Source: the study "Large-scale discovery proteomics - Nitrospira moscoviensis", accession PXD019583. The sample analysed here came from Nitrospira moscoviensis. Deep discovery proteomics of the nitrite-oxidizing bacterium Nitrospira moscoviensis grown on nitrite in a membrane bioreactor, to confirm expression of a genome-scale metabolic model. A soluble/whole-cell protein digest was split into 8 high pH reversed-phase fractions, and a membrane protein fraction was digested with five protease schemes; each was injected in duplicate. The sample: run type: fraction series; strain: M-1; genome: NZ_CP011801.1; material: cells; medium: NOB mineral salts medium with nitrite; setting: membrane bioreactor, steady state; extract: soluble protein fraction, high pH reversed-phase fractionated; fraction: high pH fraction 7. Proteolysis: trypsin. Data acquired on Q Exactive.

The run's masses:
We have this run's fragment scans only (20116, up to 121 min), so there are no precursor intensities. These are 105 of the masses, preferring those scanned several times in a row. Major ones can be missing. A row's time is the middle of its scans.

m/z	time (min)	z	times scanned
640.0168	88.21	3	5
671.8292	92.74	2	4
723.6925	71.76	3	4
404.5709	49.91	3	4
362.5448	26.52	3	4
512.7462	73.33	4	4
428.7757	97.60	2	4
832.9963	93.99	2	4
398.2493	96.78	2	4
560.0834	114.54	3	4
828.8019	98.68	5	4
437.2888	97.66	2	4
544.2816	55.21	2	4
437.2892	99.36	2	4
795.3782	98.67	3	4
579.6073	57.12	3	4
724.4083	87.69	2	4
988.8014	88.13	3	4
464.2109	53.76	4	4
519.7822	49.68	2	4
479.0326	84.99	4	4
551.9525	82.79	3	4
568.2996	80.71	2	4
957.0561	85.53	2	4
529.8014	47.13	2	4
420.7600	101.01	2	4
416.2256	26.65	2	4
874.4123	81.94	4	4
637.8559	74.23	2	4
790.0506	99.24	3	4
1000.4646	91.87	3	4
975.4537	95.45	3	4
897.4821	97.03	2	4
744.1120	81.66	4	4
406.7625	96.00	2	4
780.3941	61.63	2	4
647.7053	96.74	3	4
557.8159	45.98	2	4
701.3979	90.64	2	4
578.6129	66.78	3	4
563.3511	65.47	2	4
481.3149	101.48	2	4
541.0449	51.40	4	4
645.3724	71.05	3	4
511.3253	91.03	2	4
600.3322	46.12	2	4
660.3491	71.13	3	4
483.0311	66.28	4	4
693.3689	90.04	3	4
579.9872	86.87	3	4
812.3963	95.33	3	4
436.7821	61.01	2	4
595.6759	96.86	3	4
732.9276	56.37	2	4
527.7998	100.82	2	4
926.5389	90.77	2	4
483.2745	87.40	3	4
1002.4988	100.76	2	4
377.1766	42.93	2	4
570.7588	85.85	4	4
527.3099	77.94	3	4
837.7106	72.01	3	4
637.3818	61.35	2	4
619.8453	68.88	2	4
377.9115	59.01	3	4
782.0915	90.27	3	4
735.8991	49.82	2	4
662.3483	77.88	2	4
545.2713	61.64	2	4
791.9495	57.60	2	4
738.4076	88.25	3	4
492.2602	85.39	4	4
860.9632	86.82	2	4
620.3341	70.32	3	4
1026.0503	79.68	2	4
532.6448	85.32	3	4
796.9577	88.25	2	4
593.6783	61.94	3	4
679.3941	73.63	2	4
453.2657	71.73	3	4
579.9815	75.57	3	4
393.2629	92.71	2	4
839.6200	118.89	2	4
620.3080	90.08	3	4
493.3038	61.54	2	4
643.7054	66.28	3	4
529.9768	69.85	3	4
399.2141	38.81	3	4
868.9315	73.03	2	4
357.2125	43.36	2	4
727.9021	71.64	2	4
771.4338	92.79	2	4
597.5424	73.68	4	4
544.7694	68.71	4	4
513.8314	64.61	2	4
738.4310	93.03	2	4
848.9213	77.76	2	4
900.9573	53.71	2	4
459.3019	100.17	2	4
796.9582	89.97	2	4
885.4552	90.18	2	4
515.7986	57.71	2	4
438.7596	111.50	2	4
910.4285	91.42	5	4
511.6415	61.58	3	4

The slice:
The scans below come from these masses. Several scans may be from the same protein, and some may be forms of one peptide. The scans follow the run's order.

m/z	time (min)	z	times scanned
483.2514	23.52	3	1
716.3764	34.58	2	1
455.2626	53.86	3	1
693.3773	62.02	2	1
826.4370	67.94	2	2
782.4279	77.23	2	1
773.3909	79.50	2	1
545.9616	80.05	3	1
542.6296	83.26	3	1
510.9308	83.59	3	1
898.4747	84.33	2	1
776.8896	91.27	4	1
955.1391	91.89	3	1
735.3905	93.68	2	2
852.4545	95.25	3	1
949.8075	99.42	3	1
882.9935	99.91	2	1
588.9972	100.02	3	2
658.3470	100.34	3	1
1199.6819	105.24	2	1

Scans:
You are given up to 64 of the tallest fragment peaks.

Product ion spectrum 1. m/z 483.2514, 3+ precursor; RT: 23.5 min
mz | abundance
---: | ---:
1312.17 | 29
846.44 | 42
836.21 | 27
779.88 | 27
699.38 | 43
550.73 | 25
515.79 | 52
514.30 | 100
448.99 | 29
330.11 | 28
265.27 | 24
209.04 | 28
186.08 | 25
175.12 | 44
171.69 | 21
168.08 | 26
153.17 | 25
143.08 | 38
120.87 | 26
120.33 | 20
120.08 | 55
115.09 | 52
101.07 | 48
ID: AAQM[+15.9949]ALFGQPNKR
Reliability: probable, 90%
Source protein: Type 2 DNA topoisomerase 6 subunit B (top6B, A0A0K2GCK6)
Identified fragments: imm(Q) at 101.07, a2 at 115.09, imm(F) at 120.08, b2 at 143.08, y1 at 175.12, internal GQ at 186.08, y4 at 514.30, y9(2+) at 515.79, y6 at 699.38, y7 at 846.44

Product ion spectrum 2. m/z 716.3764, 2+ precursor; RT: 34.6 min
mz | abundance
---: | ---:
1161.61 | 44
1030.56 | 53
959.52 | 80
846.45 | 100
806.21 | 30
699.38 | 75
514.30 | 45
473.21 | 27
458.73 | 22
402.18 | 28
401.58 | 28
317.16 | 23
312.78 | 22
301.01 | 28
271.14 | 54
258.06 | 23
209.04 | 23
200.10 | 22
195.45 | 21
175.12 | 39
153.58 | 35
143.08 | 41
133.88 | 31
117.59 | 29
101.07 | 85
Compared with scan 1, the neutral mass is about 15.99 Da lighter. The peaks in common include that scan's b2, y1, y4, y6 and y7.
ID: AAQMALFGQPNKR
Reliability: confident, 99%
Source protein: Type 2 DNA topoisomerase 6 subunit B (top6B, A0A0K2GCK6)
Identified fragments: imm(Q) at 101.07, b2 at 143.08, y1 at 175.12, internal AQ at 200.10, b3 at 271.14, b4 at 402.18, b5 at 473.21, y4 at 514.30, y6 at 699.38, y7 at 846.45, y8 at 959.52, y9 at 1030.56, y10 at 1161.61

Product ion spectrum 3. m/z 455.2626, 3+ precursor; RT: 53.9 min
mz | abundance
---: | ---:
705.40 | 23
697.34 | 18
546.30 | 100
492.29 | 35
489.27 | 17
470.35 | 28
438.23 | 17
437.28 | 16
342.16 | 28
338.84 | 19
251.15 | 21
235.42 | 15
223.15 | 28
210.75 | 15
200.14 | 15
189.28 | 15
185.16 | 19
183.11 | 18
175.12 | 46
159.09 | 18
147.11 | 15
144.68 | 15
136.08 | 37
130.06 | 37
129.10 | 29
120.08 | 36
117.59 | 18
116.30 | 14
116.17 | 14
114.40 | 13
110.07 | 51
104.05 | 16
ID: HIALGVNIGNLSR
Reliability: confident, 99%
Source protein: Uncharacterized protein (NITMOv2_3096, A0A0K2GEW6)
Identified fragments: imm(H) at 110.07, y1 at 175.12, a2 at 223.15, b2 at 251.15, y4 at 489.27, b5 at 492.29, y5 at 546.30, b7 at 705.40

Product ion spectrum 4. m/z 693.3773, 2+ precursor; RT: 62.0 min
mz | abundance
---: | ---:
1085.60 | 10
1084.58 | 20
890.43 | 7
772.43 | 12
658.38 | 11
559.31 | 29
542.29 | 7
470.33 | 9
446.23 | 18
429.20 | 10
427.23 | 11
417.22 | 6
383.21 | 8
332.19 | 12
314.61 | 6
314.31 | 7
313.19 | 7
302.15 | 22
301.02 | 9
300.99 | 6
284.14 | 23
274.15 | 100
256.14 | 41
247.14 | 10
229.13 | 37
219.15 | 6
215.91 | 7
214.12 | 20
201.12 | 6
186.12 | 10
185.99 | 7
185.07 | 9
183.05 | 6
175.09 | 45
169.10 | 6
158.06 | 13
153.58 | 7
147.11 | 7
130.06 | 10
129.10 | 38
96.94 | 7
ID: KGWRAPSVDELK
Reliability: unlikely, 35%
Could also be: anything else (likely, 65%)
Source protein: Lcl C-terminal domain-containing protein (NITMOv2_4597, A0A0K2GJE1), if the peptide is right
Identified fragments: y1-18 at 129.10, y1 at 147.11, b2-17 at 169.10, b2 at 186.12, b7-18(2+) at 383.21

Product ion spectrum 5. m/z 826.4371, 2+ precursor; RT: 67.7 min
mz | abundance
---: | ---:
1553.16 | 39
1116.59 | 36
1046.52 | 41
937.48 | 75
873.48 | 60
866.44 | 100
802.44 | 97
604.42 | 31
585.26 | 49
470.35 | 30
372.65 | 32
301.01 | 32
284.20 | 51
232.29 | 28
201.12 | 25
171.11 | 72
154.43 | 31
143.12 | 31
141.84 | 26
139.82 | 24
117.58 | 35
ID: VAISTSGVAPALSGFM[+15.9949]K
Reliability: probable, 90%
Source protein: precorrin-2 dehydrogenase (NITMOv2_1745, A0A0K2GB39)
Identified fragments: a2 at 143.12, b2 at 171.11, b3 at 284.20, y5 at 585.26, y8-64 at 802.44, y8 at 866.44, y9-64 at 873.48, y9 at 937.48

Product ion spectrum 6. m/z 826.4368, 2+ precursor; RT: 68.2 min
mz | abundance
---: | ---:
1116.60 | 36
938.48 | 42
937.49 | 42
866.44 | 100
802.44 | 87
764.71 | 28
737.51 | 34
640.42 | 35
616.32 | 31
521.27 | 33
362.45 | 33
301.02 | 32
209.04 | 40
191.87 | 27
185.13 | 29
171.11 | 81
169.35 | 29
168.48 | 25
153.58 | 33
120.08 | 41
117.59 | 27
Same precursor as scan 5 and at about the same time. Recurring here: scan 5's b2, y8 and y9.
ID: VAISTSGVAPALSGFM[+15.9949]K
Reliability: probable, 90%
Source protein: precorrin-2 dehydrogenase (NITMOv2_1745, A0A0K2GB39)
Identified fragments: imm(F) at 120.08, b2 at 171.11, y5-64 at 521.27, b7 at 616.32, y8-64 at 802.44, y8 at 866.44, y9 at 937.49, y12-64 at 1116.60

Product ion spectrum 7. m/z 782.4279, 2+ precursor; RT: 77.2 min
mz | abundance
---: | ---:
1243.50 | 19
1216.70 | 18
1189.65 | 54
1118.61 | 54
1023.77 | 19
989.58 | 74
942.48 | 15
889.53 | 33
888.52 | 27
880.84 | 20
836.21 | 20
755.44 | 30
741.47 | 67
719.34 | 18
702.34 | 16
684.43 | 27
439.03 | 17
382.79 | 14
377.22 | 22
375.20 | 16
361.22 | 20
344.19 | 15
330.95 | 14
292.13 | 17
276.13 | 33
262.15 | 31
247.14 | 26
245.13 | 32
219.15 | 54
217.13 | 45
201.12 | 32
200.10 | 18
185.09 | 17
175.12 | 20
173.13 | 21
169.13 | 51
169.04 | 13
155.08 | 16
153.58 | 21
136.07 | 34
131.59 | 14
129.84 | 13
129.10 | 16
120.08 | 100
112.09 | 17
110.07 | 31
ID: VFQAETFGPILVSR
Reliability: confident, 99%
Source protein: Segregation and condensation protein A (scpA, A0A0K2GAZ7)
Identified fragments: imm(R-17) at 112.09, imm(F) at 120.08, internal GP at 155.08, y1 at 175.12, internal QA at 200.10, a2 at 219.15, y2-17 at 245.13, b2 at 247.14, y2 at 262.15, internal FQ at 276.13, y3-17 at 344.19, y3 at 361.22, b3 at 375.20, y6 at 684.43, y7 at 741.47, y8 at 888.52, y9 at 989.58, y10 at 1118.61, y11 at 1189.65

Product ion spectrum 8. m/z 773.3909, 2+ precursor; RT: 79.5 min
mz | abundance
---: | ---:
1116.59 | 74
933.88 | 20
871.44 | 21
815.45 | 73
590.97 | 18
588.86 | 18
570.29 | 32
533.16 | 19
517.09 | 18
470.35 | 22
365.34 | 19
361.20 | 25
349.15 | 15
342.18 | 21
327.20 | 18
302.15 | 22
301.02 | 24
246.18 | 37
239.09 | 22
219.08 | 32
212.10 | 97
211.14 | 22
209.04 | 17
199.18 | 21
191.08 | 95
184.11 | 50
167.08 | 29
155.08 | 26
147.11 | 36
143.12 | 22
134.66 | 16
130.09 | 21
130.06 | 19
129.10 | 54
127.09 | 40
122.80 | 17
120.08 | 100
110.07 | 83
ID: M[+15.9949]APNPGFPLMLDVK
Reliability: probable, 90%
Source protein: precorrin-2 dehydrogenase (NITMOv2_1745, A0A0K2GB39)
Identified fragments: imm(F) at 120.08, y1-18 at 129.10, y1-17 at 130.09, y1 at 147.11, b2-64 at 155.08, a2 at 191.08, b2 at 219.08, y2 at 246.18, internal PGF at 302.15, internal PLM at 342.18, y3 at 361.20, internal PLMLD at 570.29, y7 at 815.45

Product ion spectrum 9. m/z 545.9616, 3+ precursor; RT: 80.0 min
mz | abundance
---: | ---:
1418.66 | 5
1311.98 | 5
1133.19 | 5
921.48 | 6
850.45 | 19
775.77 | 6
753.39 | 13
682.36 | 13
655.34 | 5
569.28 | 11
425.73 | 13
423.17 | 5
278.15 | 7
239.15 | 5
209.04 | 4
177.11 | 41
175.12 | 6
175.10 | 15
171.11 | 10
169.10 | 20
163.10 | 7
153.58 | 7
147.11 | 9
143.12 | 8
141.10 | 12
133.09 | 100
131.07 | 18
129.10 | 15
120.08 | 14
Relative to scan 6, this peptide measures about 16.00 Da lighter. Shared peaks include that scan's b2. Moved by the same mass: scan 6's y8 to 850.45, y9 to 921.48.
ID: VAISTSGVAPALSGFMK
Reliability: confident, 99%
Source protein: precorrin-2 dehydrogenase (NITMOv2_1745, A0A0K2GB39)
Identified fragments: imm(F) at 120.08, y1-18 at 129.10, y2-17(2+) at 131.07, a2 at 143.12, y1 at 147.11, b2 at 171.11, y2 at 278.15, y8(2+) at 425.73, y5 at 569.28, y6 at 682.36, y7 at 753.39, y8 at 850.45, y9 at 921.48

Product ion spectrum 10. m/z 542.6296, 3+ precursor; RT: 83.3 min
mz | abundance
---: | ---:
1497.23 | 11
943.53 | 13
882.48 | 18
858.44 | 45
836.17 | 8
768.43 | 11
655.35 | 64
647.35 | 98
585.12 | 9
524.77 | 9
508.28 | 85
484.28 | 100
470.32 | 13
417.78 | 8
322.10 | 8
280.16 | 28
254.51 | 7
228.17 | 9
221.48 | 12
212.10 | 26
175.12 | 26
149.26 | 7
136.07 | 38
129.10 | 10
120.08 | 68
ID: RIVDYPNLFGYLR
Reliability: confident, 99%
Source protein: S-transferase (yqjG, A0A0K2GH94)
Identified fragments: imm(F) at 120.08, imm(Y) at 136.07, y1 at 175.12, internal PN at 212.10, b4 at 484.28, y4 at 508.28, b5 at 647.35, y5 at 655.35, y6 at 768.43, b7 at 858.44, y7 at 882.48

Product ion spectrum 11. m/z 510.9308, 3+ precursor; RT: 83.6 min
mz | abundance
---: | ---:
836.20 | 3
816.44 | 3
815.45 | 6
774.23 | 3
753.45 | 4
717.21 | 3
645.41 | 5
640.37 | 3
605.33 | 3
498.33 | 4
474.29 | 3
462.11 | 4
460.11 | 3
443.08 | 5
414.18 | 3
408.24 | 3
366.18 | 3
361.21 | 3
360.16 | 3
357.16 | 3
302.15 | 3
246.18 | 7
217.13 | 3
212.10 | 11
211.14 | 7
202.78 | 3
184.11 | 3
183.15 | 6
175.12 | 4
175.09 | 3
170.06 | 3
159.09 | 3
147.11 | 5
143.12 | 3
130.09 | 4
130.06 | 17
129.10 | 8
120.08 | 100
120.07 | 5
ID: MAPNPGFPLMLDVK isolated at M+1
Reliability: probable, 95%
Source protein: precorrin-2 dehydrogenase (NITMOv2_1745, A0A0K2GB39)
Identified fragments: imm(F) at 120.08, y1-18 at 129.10, y1-17 at 130.09, y1 at 147.11, a2 at 175.09, internal PL-28 at 183.15, internal PN-28 at 184.11, internal PL at 211.14, internal PN at 212.10, y2 at 246.18, internal PGF at 302.15, internal MLD at 360.16, y3 at 361.21, internal PNPG at 366.18, y7(2+) at 408.24, b4 at 414.18, y4 at 474.29, y5 at 605.33

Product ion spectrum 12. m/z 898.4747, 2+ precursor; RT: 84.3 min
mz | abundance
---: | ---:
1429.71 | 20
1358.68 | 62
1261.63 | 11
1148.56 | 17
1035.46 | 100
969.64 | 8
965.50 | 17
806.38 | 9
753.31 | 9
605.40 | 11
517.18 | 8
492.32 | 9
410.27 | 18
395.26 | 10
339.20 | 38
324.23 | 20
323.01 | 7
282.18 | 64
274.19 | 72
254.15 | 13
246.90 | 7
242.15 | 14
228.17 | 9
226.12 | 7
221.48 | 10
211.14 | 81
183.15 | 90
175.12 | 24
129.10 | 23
ID: GVPIAPLLPANC[+57.0215]GFDVR
Reliability: confident, 99%
Source protein: Putative Oxidoreductase with FAD/NAD(P)-binding domain (NITMOv2_2036, A0A0K2GBY1)
Identified fragments: a2 at 129.10, y1 at 175.12, internal PI-28 at 183.15, internal PI at 211.14, b3 at 254.15, y2 at 274.19, internal PIA at 282.18, internal PLL at 324.23, internal IAPL at 395.26, internal PIAPL at 492.32, internal PIAPLL at 605.40, y9 at 1035.46, y10 at 1148.56, y11 at 1261.63, y12 at 1358.68, y13 at 1429.71

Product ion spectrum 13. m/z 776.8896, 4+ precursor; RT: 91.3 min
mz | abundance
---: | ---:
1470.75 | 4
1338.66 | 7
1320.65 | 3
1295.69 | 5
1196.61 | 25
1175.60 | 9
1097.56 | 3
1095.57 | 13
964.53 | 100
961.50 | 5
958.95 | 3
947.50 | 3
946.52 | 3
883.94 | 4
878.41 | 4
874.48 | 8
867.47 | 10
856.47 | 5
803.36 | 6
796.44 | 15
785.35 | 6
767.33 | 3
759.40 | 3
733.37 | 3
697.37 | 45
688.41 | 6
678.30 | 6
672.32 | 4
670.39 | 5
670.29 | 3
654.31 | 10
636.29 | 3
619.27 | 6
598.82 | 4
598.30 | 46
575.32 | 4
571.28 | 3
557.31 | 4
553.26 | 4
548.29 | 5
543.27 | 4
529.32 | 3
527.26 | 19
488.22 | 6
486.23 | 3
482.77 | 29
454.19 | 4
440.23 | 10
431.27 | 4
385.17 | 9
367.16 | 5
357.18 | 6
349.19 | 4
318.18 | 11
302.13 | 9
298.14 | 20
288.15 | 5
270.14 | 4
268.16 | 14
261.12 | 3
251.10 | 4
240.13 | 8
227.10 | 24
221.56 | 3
ID: EKGFLLWSVDYPEASSVTMPAVVASGHAR
Reliability: confident, 99%
Source protein: precorrin-2 dehydrogenase (NITMOv2_1745, A0A0K2GB39)
Identified fragments: internal PE at 227.10, b2-18 at 240.13, internal YP at 261.12, internal PAV at 268.16, internal SVT-18 at 270.14, internal SVT at 288.15, b3-17 at 298.14, internal SVD at 302.13, internal GFL at 318.18, y7(2+) at 349.19, internal PEAS at 385.17, internal GFLL at 431.27, y4 at 440.23, y10(2+) at 482.77, y5 at 527.26, y11(2+) at 548.29, b5-18 at 557.31, b5 at 575.32, y6 at 598.30, y12(2+) at 598.82, b6-18 at 670.39, b6 at 688.41, y7 at 697.37, y8 at 796.44, b7-18 at 856.47, y9 at 867.47, b7 at 874.48, y18(2+) at 883.94, y10-18 at 946.52, y10-17 at 947.50, b8 at 961.50, y10 at 964.53, y11 at 1095.57, b10 at 1175.60, y12 at 1196.61, y13 at 1295.69, b11-18 at 1320.65, b11 at 1338.66

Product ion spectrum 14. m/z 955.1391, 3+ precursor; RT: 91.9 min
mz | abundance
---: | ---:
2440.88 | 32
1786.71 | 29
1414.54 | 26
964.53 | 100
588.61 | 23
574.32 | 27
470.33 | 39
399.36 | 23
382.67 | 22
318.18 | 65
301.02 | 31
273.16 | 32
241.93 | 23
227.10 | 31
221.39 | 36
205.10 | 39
ID: GFLLWSVDYPEASSVTM[+15.9949]PAVVASGHAR
Reliability: possible, 60%
Could also be: anything else (possible, 40%)
Source protein: precorrin-2 dehydrogenase (NITMOv2_1745, A0A0K2GB39), if the peptide is right
Identified fragments: b2 at 205.10, b3 at 318.18, y10 at 964.53

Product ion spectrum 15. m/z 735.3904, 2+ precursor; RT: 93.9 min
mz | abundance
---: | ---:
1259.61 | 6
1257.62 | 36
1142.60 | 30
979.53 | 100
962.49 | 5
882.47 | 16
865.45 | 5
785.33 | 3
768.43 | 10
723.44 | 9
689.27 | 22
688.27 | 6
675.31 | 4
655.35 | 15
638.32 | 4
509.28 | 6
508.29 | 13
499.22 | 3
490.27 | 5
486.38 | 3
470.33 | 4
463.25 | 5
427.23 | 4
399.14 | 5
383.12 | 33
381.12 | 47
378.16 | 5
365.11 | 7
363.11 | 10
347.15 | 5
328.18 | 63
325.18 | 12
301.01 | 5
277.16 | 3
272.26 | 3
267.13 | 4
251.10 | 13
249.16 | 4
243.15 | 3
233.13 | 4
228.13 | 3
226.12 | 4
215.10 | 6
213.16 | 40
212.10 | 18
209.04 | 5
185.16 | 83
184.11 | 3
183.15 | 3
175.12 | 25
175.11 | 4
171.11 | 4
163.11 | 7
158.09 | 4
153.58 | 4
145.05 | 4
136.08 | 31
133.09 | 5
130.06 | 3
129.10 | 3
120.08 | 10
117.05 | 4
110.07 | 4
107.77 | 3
Against scan 10, the neutral mass is about 156.10 Da lighter. Shared peaks include that scan's y1, y4, y5, y6 and y7. Moved by the same mass: that scan's b4 to 328.18 (b3 here).
ID: IVDYPNLFGYLR
Reliability: confident, 99%
Source protein: S-transferase (yqjG, A0A0K2GH94)
Identified fragments: imm(F) at 120.08, imm(Y) at 136.08, y1-17 at 158.09, y1 at 175.12, internal PN-28 at 184.11, a2 at 185.16, internal PN at 212.10, b2 at 213.16, internal VD at 215.10, internal NL at 228.13, internal PNL at 325.18, b3 at 328.18, internal VDY at 378.16, y8(2+) at 490.27, y4 at 508.29, y5-17 at 638.32, y5 at 655.35, y6 at 768.43, y7-17 at 865.45, y7 at 882.47, b8 at 962.49, y8 at 979.53, y9 at 1142.60, y10 at 1257.62

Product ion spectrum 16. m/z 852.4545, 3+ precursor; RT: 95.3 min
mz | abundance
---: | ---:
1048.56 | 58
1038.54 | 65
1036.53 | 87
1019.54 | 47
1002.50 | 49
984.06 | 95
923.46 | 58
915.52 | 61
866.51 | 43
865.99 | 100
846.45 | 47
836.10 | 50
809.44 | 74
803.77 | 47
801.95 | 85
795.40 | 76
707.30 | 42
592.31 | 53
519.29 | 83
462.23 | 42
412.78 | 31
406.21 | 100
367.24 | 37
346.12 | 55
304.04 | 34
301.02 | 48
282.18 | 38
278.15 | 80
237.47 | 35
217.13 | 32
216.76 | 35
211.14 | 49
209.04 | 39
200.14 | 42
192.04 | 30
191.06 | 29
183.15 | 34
ID: ETDLEHVILVLNTIRGDRDFAK isolated at M+1
Reliability: possible, 60%
Could also be: anything else (possible, 40%)
Source protein: precorrin-2 dehydrogenase (NITMOv2_1745, A0A0K2GB39), if the peptide is right
Identified fragments: y2-18 at 200.14, b3 at 346.12, y4-18 at 462.23, b6-18 at 707.30, y14(2+) at 809.44, precursor-17(3+) at 846.45, y15(2+) at 865.99, y16(2+) at 915.52, y17(2+) at 984.06

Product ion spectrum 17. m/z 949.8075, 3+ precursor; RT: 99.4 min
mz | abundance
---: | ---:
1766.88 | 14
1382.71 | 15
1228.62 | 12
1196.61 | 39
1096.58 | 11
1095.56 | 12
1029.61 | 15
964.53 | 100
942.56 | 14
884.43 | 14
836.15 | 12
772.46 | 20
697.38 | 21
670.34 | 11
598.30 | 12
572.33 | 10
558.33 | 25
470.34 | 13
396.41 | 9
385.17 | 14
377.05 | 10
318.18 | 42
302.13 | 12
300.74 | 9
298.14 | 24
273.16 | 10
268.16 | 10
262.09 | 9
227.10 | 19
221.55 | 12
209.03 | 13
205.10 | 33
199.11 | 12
Compared with scan 13, this peptide measures about 257.13 Da lighter. The peaks in common include scan 13's y6, y7, y10 and y12.
ID: GFLLWSVDYPEASSVTMPAVVASGHAR
Reliability: probable, 90%
Source protein: precorrin-2 dehydrogenase (NITMOv2_1745, A0A0K2GB39)
Identified fragments: internal PE-28 at 199.11, b2 at 205.10, internal PE at 227.10, internal PAV at 268.16, internal PEA at 298.14, b3 at 318.18, internal PEAS at 385.17, y6 at 598.30, y7 at 697.38, y10 at 964.53, y12 at 1196.61, y14 at 1382.71, y18 at 1766.88

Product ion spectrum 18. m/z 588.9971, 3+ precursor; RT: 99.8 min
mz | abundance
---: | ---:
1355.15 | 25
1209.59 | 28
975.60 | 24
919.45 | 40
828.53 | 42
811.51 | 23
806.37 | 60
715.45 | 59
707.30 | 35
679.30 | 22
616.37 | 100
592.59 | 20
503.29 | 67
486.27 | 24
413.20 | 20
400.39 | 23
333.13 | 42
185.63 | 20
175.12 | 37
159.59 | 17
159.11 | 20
ID: ETDLEHVILVLNTIR
Reliability: probable, 90%
Source protein: precorrin-2 dehydrogenase (NITMOv2_1745, A0A0K2GB39)
Identified fragments: y1 at 175.12, y4-17 at 486.27, y4 at 503.29, y5 at 616.37, b6-18 at 707.30, y6 at 715.45, b7-18 at 806.37, y7 at 828.53, b8-18 at 919.45

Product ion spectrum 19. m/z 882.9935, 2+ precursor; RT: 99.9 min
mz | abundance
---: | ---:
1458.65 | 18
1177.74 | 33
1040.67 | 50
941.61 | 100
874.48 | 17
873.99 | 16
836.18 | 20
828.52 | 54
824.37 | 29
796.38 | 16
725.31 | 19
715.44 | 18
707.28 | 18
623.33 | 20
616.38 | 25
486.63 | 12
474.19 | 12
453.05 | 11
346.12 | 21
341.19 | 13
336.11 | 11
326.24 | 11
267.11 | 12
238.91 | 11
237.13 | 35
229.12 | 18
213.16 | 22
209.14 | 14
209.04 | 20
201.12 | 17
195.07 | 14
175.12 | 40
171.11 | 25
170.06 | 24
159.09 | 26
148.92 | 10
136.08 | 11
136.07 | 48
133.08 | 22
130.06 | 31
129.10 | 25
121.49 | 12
Same neutral mass as scan 18, at another charge and at about the same time. Recurring here: that scan's y1, y5, y6 and y7.
ID: ETDLEHVILVLNTIR
Reliability: confident, 99%
Source protein: precorrin-2 dehydrogenase (NITMOv2_1745, A0A0K2GB39)
Identified fragments: y1 at 175.12, internal DL-28 at 201.12, internal HV-28 at 209.14, internal VI at 213.16, internal DL at 229.12, internal HV at 237.13, internal EH at 267.11, internal VIL at 326.24, b3 at 346.12, y5 at 616.38, y6 at 715.44, b6 at 725.31, a7 at 796.38, b7 at 824.37, y7 at 828.52, precursor-17(2+) at 874.48, y8 at 941.61, y9 at 1040.67, y10 at 1177.74

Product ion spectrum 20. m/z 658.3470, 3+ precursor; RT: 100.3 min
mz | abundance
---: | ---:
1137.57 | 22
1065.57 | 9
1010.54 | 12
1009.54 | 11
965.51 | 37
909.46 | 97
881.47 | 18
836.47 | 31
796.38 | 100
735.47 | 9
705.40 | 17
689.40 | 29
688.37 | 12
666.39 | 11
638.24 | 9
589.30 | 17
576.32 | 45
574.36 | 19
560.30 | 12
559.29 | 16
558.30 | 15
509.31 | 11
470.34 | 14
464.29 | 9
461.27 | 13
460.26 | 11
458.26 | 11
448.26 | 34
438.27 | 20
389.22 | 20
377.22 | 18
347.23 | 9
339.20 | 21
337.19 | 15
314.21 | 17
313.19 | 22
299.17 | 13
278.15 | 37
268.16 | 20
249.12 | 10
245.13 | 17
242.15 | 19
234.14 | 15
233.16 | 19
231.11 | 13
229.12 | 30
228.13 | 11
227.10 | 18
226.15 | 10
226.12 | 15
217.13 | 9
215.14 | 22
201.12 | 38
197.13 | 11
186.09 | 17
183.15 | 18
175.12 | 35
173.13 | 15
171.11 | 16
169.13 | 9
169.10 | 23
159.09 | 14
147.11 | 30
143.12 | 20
ID: KPEPESAGLVEFLQAVMK
Reliability: confident, 99%
Source protein: Ribonuclease D (rnd, A0A0K2GC38)
Identified fragments: internal GL-28 at 143.12, y1 at 147.11, b3-18(2+) at 169.10, internal GL at 171.11, internal VE-28 at 201.12, b2 at 226.15, internal PE at 227.10, internal VE at 229.12, internal VM at 231.11, internal LQ at 242.15, y2 at 278.15, internal QAV at 299.17, internal LQA at 313.19, b3-18 at 337.19, y3 at 377.22, internal FLQ at 389.22, y4 at 448.26, y5-17 at 559.29, y5 at 576.32, y13-17(2+) at 688.37, y6 at 689.40, b8 at 796.38, y7 at 836.47, a9 at 881.47, b9 at 909.46, y8 at 965.51, b11 at 1137.57

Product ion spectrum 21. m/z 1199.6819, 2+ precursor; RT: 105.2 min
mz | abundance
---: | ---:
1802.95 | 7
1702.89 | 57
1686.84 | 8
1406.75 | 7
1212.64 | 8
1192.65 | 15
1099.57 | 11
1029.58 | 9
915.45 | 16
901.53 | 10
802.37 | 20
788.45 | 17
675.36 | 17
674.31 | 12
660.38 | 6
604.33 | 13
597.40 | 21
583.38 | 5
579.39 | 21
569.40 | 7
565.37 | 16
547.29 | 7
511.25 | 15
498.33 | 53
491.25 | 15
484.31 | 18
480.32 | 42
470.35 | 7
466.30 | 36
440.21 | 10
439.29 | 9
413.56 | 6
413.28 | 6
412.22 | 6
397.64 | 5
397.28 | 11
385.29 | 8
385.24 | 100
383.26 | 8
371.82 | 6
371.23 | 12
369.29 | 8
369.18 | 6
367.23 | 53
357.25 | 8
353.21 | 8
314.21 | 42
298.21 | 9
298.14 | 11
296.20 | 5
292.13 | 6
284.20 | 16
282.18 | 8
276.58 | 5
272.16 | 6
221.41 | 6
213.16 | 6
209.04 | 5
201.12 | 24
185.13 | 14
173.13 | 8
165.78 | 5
ID: SIIAIVVPEAAAAYQILALNTEK
Reliability: confident, 99%
Source protein: ParB-like N-terminal domain-containing protein (NITMOv2_0036, A0A0K2G6C6)
Identified fragments: a2 at 173.13, internal IA at 185.13, b2 at 201.12, internal IV at 213.16, internal AIV at 284.20, internal YQ at 292.13, b3-18 at 296.20, internal PEA at 298.14, internal IIA at 298.21, b3 at 314.21, a4 at 357.25, b4-18 at 367.23, internal PEAA at 369.18, internal AIVV at 383.26, b4 at 385.24, internal IAIV at 397.28, internal PEAAA at 440.21, b5-18 at 480.32, y4 at 491.25, b5 at 498.33, internal PEAAAA at 511.25, a6 at 569.40, b6-18 at 579.39, b6 at 597.40, y5 at 604.33, y6 at 675.36, y7 at 788.45, y8 at 901.53, y9 at 1029.58, y10 at 1192.65, y16 at 1702.89

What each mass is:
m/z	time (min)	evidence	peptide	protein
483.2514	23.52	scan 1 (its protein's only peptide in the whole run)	AAQM[+15.9949]ALFGQPNKR	top6B (rests on one peptide)
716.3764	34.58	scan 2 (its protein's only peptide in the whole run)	AAQMALFGQPNKR	top6B (rests on one peptide)
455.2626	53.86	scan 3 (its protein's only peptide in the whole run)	HIALGVNIGNLSR	Uncharacterized protein (A0A0K2GEW6) (rests on one peptide)
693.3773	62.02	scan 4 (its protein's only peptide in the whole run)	KGWRAPSVDELK (only a guess)	Lcl C-terminal domain-containing protein (A0A0K2GJE1), if the peptide is right (rests on one peptide)
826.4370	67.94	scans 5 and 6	VAISTSGVAPALSGFM[+15.9949]K	precorrin-2 dehydrogenase (A0A0K2GB39)
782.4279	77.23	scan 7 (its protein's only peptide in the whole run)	VFQAETFGPILVSR	scpA (rests on one peptide)
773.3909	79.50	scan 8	M[+15.9949]APNPGFPLMLDVK	precorrin-2 dehydrogenase (A0A0K2GB39)
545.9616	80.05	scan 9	VAISTSGVAPALSGFMK	precorrin-2 dehydrogenase (A0A0K2GB39)
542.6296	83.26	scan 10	RIVDYPNLFGYLR	yqjG
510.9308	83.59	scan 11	MAPNPGFPLMLDVK isolated at M+1	precorrin-2 dehydrogenase (A0A0K2GB39)
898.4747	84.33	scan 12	GVPIAPLLPANC[+57.0215]GFDVR	Putative Oxidoreductase with FAD/NAD(P)-binding domain (A0A0K2GBY1)
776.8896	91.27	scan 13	EKGFLLWSVDYPEASSVTMPAVVASGHAR	precorrin-2 dehydrogenase (A0A0K2GB39)
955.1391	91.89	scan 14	GFLLWSVDYPEASSVTM[+15.9949]PAVVASGHAR (uncertain)	precorrin-2 dehydrogenase (A0A0K2GB39), if the peptide is right
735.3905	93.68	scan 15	IVDYPNLFGYLR	yqjG
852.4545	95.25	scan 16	ETDLEHVILVLNTIRGDRDFAK isolated at M+1 (uncertain)	precorrin-2 dehydrogenase (A0A0K2GB39), if the peptide is right
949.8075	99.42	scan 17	GFLLWSVDYPEASSVTMPAVVASGHAR	precorrin-2 dehydrogenase (A0A0K2GB39)
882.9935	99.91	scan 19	ETDLEHVILVLNTIR	precorrin-2 dehydrogenase (A0A0K2GB39)
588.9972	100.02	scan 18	ETDLEHVILVLNTIR	precorrin-2 dehydrogenase (A0A0K2GB39)
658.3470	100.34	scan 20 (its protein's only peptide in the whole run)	KPEPESAGLVEFLQAVMK	rnd (rests on one peptide)
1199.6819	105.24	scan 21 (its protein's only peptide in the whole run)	SIIAIVVPEAAAAYQILALNTEK	ParB-like N-terminal domain-containing protein (A0A0K2G6C6) (rests on one peptide)

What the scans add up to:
- Scans 5, 6, 8, 9, 11, 13, 17, 18 and 19: 5 peptides of precorrin-2 dehydrogenase (NITMOv2_1745, A0A0K2GB39). These scans cover residues 1-14, 70-84 and 99-144 of its 217 residues. Scans 14 and 16 may belong here too.
- Scans 10 and 15: 2 peptides of S-transferase (yqjG, A0A0K2GH94). These scans cover residues 250-262 of its 314 residues.